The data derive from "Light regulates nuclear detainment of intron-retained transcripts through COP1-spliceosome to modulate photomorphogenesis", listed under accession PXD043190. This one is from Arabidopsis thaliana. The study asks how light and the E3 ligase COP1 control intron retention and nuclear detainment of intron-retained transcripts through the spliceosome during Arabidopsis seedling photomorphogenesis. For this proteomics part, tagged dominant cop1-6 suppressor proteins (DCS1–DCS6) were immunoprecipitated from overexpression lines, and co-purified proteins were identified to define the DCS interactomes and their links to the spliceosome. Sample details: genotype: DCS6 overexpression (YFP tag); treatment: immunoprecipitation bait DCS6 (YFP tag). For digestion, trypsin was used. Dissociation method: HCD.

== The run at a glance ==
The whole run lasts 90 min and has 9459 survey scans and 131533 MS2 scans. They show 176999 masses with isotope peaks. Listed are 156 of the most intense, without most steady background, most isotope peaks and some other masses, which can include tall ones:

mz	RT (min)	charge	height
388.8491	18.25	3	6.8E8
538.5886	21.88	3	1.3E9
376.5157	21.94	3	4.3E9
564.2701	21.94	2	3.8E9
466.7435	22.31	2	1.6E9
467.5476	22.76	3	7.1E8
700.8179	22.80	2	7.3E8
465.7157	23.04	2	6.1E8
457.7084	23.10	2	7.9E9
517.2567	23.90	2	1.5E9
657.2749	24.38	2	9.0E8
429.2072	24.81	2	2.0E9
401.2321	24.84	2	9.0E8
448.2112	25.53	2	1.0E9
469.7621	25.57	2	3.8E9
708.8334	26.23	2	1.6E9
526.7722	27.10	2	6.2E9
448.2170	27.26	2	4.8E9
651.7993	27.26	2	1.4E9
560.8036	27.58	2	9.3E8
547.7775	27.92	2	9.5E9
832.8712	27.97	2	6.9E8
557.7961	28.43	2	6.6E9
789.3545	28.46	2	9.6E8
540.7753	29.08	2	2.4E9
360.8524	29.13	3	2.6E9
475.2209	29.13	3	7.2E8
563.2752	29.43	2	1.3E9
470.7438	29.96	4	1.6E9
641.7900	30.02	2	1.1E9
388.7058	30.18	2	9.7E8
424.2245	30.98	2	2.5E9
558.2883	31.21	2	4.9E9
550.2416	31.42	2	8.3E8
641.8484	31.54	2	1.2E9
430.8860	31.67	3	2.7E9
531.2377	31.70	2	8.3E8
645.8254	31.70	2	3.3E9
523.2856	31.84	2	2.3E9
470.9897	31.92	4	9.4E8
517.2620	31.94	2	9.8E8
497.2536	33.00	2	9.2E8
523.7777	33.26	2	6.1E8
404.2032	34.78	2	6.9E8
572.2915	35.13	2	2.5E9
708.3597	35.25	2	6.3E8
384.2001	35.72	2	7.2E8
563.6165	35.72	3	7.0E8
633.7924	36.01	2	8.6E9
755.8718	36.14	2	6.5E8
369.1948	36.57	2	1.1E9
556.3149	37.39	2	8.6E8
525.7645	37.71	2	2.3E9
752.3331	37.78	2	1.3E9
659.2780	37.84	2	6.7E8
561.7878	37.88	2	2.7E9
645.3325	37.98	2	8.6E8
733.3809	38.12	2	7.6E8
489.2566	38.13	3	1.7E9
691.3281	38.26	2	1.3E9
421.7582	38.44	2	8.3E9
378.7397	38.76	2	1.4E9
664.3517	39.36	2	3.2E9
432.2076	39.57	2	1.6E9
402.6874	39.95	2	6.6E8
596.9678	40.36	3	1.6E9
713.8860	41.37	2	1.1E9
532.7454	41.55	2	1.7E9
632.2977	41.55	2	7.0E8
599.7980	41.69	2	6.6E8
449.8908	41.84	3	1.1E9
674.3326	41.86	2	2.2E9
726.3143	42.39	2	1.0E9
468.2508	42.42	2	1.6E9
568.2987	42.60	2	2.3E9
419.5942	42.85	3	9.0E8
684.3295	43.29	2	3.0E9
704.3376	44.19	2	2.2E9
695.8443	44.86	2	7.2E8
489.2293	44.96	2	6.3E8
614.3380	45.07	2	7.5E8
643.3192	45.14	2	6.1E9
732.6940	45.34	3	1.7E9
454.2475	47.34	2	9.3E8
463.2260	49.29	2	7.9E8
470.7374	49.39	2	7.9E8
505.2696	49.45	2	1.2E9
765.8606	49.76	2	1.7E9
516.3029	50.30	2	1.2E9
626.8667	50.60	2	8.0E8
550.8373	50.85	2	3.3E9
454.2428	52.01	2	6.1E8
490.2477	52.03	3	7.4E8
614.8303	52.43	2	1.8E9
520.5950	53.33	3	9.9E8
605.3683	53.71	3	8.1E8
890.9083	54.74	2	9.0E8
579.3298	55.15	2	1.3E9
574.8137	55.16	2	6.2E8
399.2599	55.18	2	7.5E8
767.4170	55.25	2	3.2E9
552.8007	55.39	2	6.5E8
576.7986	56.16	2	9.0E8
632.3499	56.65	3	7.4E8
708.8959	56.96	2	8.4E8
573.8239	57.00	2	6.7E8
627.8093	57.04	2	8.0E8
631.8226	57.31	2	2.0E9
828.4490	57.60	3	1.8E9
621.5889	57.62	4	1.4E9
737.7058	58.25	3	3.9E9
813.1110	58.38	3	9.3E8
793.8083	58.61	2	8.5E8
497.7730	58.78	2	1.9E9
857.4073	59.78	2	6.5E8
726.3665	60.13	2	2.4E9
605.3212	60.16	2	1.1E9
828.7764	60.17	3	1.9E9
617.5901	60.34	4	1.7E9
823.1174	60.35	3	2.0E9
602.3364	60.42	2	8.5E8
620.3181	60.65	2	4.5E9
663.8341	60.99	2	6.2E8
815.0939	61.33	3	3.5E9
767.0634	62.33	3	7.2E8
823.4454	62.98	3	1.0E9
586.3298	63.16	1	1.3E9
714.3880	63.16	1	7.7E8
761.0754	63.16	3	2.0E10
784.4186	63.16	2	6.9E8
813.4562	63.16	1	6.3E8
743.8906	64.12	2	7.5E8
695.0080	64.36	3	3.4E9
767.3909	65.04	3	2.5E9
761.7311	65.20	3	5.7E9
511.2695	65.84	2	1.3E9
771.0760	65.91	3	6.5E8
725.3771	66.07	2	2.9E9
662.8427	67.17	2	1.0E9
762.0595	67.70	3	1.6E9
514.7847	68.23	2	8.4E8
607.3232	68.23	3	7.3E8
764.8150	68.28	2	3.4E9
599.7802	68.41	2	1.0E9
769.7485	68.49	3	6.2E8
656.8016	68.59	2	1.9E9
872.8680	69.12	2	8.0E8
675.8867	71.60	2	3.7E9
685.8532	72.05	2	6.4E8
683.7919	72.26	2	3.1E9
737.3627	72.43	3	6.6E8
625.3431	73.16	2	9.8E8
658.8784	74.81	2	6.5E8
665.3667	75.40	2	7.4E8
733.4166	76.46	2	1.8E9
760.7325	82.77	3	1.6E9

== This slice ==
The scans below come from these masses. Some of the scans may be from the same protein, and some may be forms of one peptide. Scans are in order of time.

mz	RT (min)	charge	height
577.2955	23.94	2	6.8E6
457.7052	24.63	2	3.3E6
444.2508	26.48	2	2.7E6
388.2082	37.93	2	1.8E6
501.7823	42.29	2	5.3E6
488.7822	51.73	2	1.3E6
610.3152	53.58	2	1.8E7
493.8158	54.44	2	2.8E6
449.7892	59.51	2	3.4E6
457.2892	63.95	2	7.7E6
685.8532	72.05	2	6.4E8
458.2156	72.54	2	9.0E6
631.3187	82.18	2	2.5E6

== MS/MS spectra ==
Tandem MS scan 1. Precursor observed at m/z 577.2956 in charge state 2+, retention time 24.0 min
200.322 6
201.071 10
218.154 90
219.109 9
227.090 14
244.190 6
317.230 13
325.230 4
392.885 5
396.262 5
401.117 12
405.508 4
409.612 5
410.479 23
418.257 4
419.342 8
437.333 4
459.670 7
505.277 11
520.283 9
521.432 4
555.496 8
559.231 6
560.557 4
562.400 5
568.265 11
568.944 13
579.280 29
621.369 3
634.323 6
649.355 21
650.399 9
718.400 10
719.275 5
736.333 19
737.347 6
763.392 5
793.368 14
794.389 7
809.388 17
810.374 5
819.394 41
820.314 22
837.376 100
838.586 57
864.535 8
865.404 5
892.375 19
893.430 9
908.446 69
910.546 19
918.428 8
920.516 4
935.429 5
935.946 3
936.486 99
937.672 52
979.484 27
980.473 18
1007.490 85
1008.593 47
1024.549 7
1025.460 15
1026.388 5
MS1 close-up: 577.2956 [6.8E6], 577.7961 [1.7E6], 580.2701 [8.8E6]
Annotation:
218.15  y2 +AK
317.23  y3 +V
418.26  y4 +T
634.32  y6 +ES
763.39  y7 +E
736.33  b6
837.38  b7 +T
936.49  b8 +V
1007.49  b9 +A
893.43  y8-NH3
719.28  b6-NH3
819.39  b7-H2O
918.43  b8-H2O
809.39  a7
908.45  a8
979.48  a9
737.35  b6+i
980.47  a9+i
First choice: SRFEESTVAK
Posterior probability: 99%
Protein: Uncharacterized protein (At5g28740, A0A178ULT4)

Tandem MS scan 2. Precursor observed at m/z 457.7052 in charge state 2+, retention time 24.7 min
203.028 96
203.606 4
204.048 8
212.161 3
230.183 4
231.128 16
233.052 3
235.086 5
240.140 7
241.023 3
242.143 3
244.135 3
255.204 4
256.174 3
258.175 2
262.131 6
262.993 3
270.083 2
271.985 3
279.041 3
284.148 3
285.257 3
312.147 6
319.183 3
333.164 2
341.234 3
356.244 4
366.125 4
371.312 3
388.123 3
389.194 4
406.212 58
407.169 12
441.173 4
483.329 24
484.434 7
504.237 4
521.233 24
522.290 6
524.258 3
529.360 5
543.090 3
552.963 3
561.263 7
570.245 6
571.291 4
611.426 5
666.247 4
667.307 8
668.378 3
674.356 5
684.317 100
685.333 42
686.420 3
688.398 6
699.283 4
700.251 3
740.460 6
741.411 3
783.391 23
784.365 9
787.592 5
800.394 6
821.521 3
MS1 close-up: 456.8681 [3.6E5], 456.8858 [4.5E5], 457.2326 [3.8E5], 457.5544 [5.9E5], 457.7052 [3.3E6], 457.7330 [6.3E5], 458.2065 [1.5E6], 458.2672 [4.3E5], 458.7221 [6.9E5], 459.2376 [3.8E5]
Annotation:
319.18  y3 +GSR
406.21  y4 +S
203.61  y4^2
521.23  y5 +D
684.32  y6 +Y
783.39  y7 +V
231.13  b2 +MV
244.14  y2-H2O
389.19  y4-NH3
504.24  y5-NH3
667.31  y6-NH3
First choice: MVYDSGSR
Posterior probability: 99%
Protein: PGR5-like protein 1A, chloroplastic (PGRL1A, Q8H112) (or a close relative)

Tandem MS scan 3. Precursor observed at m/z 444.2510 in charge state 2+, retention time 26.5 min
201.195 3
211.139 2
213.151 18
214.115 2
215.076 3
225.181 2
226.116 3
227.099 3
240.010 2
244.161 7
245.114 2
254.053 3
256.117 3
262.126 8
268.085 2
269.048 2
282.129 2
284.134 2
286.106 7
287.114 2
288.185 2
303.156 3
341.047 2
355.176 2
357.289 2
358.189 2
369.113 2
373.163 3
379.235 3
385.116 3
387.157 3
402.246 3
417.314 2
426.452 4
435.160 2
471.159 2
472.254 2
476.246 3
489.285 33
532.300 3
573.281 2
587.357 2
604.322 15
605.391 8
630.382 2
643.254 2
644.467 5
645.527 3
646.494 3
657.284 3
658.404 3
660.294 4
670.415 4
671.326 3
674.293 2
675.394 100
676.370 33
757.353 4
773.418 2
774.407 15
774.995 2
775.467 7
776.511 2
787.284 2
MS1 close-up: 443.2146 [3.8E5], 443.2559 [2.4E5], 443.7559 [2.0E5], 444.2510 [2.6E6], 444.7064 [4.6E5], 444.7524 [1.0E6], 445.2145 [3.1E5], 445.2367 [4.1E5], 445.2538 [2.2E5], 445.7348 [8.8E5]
Annotation:
402.25  y3 +VQR
489.29  y4 +S
604.32  y5 +D
774.41  y7 +VA
472.25  y4-NH3
First choice: LVADSVQR
Posterior probability: 99%
Protein: Mediator of RNA polymerase II transcription subunit 14 (MED14, Q9SR02)

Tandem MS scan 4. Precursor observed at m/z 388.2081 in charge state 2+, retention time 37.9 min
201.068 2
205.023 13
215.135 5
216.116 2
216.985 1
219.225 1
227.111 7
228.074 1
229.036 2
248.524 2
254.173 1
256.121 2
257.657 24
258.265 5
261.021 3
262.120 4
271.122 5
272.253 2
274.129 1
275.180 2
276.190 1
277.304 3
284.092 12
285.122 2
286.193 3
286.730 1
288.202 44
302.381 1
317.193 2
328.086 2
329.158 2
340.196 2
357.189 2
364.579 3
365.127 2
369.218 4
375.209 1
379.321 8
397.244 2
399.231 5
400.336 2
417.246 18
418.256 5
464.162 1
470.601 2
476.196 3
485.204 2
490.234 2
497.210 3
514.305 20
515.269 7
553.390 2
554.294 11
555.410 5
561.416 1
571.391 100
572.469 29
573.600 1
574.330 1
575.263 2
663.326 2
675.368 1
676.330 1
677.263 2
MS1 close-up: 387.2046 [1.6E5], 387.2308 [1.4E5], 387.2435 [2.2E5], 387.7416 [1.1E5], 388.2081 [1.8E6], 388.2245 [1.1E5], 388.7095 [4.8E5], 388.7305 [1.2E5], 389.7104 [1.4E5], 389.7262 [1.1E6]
Annotation:
288.20  y2 +IR
417.25  y3 +E
514.31  y4 +P
257.66  y4^2
262.12  b3 +GFG
399.23  y3-H2O
554.29  y5-NH3
418.26  y3+i
First choice: GFGPEIR
Posterior probability: 95%
Protein: DEAD-box ATP-dependent RNA helicase 39 (RH39, Q56X76)

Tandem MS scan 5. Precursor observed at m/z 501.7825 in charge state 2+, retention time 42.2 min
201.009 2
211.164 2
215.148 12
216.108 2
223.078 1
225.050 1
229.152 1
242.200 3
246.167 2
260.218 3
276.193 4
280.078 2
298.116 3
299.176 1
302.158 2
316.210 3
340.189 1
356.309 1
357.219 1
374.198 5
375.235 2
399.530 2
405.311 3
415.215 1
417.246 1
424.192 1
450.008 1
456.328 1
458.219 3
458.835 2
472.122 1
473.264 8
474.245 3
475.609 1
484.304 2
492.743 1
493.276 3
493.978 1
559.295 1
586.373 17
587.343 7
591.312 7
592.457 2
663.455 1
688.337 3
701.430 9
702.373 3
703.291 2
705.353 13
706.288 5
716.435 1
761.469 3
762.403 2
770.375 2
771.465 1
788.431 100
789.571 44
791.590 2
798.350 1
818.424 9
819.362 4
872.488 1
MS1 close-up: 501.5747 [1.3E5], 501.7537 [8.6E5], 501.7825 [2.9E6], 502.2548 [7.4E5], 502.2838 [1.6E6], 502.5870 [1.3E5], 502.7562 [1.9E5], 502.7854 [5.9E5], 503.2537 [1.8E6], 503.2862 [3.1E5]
Annotation:
586.37  y5
788.43  y7 +SD
493.28  parent-NH3^2
299.18  internal-VQA
415.22  internal-SDLV
First choice: TISDLVQAR
Posterior probability: 65%
Protein: DNA-directed RNA polymerase II subunit 2 (NRPB2, P38420), if the peptide is right

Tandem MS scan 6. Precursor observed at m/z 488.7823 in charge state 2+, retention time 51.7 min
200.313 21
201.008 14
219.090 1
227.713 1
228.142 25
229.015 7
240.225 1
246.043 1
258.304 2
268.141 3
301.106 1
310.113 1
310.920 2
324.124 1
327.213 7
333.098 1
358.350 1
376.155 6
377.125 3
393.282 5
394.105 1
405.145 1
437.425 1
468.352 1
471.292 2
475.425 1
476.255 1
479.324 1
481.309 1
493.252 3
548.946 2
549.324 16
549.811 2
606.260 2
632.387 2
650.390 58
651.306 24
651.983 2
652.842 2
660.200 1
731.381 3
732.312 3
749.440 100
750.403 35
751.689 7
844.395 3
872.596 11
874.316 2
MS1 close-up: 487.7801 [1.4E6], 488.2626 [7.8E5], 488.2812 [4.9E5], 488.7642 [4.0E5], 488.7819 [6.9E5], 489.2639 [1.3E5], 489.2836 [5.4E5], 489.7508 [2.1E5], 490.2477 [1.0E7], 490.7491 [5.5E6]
Annotation:
549.32  y5
650.39  y6 +T
749.44  y7 +V
228.14  b2 +NI
327.21  b3 +V
731.38  b7
632.39  y6-H2O
First choice: NIVTGVFAR
Posterior probability: 98%
Protein: Acetolactate synthase small subunit 1, chloroplastic (AHASS1, Q93YZ7)

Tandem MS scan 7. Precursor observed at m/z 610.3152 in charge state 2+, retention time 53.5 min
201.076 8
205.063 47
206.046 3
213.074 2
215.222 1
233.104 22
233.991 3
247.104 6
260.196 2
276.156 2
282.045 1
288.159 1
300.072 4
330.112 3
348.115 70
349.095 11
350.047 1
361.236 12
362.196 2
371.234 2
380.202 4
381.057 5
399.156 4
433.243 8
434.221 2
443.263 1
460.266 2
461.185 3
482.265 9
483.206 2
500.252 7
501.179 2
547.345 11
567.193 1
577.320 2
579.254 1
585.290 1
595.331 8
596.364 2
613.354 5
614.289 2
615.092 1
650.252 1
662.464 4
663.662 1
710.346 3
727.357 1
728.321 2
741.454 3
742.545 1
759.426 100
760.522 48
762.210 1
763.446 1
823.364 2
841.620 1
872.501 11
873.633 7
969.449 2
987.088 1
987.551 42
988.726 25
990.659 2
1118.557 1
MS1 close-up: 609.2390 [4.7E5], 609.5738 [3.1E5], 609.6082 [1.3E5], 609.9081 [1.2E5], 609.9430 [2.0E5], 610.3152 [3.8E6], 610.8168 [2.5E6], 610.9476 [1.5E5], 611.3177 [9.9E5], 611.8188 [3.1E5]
Annotation:
260.20  y2 +IK
361.24  y3 +T
547.35  y5 +SV
759.43  y7 +PD
380.20  y7^2
872.50  y8 +I
987.55  y9 +D
1118.56  y10 +M
233.10  b2 +TM
348.12  b3 +D
330.11  b3-H2O
288.16  internal-SVT
First choice: TMDIPDSVTIK
Posterior probability: 99%
Protein: Large ribosomal subunit protein uL6z/uL6y (RPL9B, P49209)

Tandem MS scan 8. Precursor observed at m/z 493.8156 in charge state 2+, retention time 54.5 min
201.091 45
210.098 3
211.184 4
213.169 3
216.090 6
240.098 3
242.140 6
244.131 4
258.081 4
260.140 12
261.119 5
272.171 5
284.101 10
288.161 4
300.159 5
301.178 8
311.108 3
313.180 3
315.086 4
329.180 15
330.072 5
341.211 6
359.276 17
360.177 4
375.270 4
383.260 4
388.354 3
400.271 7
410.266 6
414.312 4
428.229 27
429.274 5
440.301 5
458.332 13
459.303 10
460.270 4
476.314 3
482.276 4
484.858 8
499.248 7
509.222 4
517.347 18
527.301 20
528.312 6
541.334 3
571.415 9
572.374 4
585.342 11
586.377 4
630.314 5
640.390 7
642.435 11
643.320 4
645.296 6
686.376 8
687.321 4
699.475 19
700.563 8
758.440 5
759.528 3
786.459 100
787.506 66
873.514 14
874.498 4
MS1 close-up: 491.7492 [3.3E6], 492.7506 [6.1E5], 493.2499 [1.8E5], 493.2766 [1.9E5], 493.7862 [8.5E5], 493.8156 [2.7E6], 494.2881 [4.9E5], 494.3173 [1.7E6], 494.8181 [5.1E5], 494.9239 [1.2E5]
Annotation:
359.28  y3 +VLK
458.33  y4 +V
571.42  y5 +I
642.44  y6 +A
699.48  y7 +G
288.16  b3 +SLS
First choice: SLSGAIVVLK
Posterior probability: 90%
Protein: Root phototropism protein 2 (RPT2, Q682S0)

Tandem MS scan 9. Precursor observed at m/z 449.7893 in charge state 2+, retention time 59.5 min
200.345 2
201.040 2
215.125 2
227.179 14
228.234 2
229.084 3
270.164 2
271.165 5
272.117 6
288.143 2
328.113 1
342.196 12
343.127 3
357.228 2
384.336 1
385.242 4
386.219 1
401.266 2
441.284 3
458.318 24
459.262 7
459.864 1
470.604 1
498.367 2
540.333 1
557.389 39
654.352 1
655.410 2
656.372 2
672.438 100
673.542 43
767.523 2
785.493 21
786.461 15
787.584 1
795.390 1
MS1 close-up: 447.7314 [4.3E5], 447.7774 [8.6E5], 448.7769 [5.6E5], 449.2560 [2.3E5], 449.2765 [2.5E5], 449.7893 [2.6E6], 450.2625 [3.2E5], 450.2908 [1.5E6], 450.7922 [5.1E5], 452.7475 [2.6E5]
Annotation:
458.32  y4
557.39  y5 +V
672.44  y6 +D
785.49  y7 +L
227.18  b2 +LL
342.20  b3 +D
441.28  b4 +V
655.41  y6-NH3
First choice: LLDVGLIR
Posterior probability: 99%
Protein: Large ribosomal subunit protein uL18y (RPL5B, P49227) (or a close relative)

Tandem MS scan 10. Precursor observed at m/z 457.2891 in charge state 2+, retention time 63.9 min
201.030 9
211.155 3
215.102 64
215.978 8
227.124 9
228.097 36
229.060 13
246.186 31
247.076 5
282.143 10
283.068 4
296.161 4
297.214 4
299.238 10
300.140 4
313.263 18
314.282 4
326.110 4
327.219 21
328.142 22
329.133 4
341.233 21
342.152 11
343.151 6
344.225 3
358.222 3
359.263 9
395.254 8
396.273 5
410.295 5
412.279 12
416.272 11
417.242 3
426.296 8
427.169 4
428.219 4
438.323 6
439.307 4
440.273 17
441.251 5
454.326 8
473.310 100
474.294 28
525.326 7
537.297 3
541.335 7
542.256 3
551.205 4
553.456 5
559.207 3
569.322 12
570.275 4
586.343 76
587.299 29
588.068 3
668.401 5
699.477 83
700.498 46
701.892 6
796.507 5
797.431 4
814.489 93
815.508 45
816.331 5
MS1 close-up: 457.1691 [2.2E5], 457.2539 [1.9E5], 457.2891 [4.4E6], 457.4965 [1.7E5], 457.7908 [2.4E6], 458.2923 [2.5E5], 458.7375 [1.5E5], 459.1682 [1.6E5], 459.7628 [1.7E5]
Annotation:
246.19  y2 +VK
359.26  y3 +L
416.27  y4 +G
473.31  y5 +G
699.48  y7 +LL
814.49  y8 +D
215.10  b2 +VD
668.40  b7
796.51  y8-H2O
537.30  b6-H2O
First choice: VDLLGGLVK
Posterior probability: 99%
Protein: Bifunctional inhibitor/plant lipid transfer protein/seed storage helical domain-containing protein (AN1_LOCUS7698, A0A654ESF6)

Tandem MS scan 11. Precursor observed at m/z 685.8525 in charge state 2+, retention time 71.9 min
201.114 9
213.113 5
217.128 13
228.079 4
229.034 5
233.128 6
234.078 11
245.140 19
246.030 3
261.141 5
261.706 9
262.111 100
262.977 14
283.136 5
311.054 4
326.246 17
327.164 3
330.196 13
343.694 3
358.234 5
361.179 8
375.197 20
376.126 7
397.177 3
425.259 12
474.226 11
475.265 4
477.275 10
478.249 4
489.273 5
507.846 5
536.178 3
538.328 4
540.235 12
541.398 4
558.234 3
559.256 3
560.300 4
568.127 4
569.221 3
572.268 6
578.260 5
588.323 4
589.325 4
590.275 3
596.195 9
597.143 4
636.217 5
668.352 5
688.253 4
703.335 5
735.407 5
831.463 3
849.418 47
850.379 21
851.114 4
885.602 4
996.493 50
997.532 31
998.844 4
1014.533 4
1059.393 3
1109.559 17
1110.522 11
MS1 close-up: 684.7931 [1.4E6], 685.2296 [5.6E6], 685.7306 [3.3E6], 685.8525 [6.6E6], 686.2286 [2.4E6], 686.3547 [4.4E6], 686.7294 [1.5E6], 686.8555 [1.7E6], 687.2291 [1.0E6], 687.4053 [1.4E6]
Annotation:
589.33  y5
343.69  y6^2 +P
849.42  y7 +Y
996.49  y8 +F
262.11  b2 +FN
375.20  b3 +I
1109.56  b9
572.27  y5-NH3
668.35  y6-H2O
First choice: FNIFYPDLVDK
Posterior probability: 99%
Protein: Splicing factor Cactin (CTN, F4I2J8)

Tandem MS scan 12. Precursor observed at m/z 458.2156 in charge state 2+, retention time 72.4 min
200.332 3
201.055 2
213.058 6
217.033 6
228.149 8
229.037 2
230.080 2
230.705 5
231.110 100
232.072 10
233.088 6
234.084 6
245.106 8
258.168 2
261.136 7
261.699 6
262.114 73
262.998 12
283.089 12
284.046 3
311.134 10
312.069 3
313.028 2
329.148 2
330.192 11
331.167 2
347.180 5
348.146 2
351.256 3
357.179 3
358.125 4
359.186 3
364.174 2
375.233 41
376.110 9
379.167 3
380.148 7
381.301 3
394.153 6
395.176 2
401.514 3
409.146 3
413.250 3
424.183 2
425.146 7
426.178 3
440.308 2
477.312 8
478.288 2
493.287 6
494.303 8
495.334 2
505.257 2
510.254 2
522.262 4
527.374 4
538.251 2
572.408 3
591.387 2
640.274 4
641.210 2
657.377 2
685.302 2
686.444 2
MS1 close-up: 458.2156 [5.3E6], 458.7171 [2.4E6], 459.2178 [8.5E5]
Annotation:
394.15  y3 +YPD
262.11  b2 +FN
522.26  b4 +IF
357.18  b3-H2O
505.26  b4-NH3
First choice: FNIFYPD
Posterior probability: 25%
Protein: Splicing factor Cactin (CTN, F4I2J8), if the peptide is right

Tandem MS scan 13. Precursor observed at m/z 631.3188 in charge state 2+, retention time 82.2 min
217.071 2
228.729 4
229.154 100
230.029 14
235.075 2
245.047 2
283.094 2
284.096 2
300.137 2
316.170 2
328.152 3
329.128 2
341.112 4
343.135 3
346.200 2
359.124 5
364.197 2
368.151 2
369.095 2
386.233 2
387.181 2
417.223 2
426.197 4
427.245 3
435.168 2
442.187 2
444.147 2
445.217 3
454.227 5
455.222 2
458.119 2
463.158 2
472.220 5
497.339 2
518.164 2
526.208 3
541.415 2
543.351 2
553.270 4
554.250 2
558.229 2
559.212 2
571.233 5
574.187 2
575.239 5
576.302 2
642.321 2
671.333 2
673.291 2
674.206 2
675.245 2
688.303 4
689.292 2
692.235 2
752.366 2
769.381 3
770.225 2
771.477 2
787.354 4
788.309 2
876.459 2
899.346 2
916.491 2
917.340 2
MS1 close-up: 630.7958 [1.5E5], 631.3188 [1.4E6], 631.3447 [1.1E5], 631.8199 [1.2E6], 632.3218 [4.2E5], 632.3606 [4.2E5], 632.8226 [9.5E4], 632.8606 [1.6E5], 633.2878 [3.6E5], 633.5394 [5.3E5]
Annotation:
229.15  y2 +PL
359.12  b3 +END
472.22  b4 +L
787.35  b7 +VES
341.11  b3-H2O
553.27  b5-H2O
554.25  b5-NH3
First choice: ENDLVESFVPL
Posterior probability: 70%
Protein: Serine/threonine-protein phosphatase 2A 65 kDa regulatory subunit A alpha isoform (PP2AA1, Q38845), if the peptide is right

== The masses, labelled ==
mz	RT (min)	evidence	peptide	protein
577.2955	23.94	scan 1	SRFEESTVAK	Uncharacterized protein (A0A178ULT4)
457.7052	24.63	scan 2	MVYDSGSR	PGRL1A (or a close relative)
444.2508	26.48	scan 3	LVADSVQR	MED14
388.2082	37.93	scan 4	GFGPEIR	RH39
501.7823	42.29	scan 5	TISDLVQAR (uncertain)	NRPB2, if the peptide is right
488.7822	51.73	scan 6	NIVTGVFAR	AHASS1
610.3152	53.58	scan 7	TMDIPDSVTIK	RPL9B
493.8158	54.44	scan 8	SLSGAIVVLK	RPT2
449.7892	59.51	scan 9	LLDVGLIR	RPL5B (or a close relative)
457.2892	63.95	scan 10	VDLLGGLVK	Bifunctional inhibitor/plant lipid transfer protein/seed storage helical domain-containing protein (A0A654ESF6)
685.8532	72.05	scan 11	FNIFYPDLVDK	CTN
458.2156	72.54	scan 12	FNIFYPD (only a guess)	CTN, if the peptide is right
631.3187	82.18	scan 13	ENDLVESFVPL (uncertain)	PP2AA1, if the peptide is right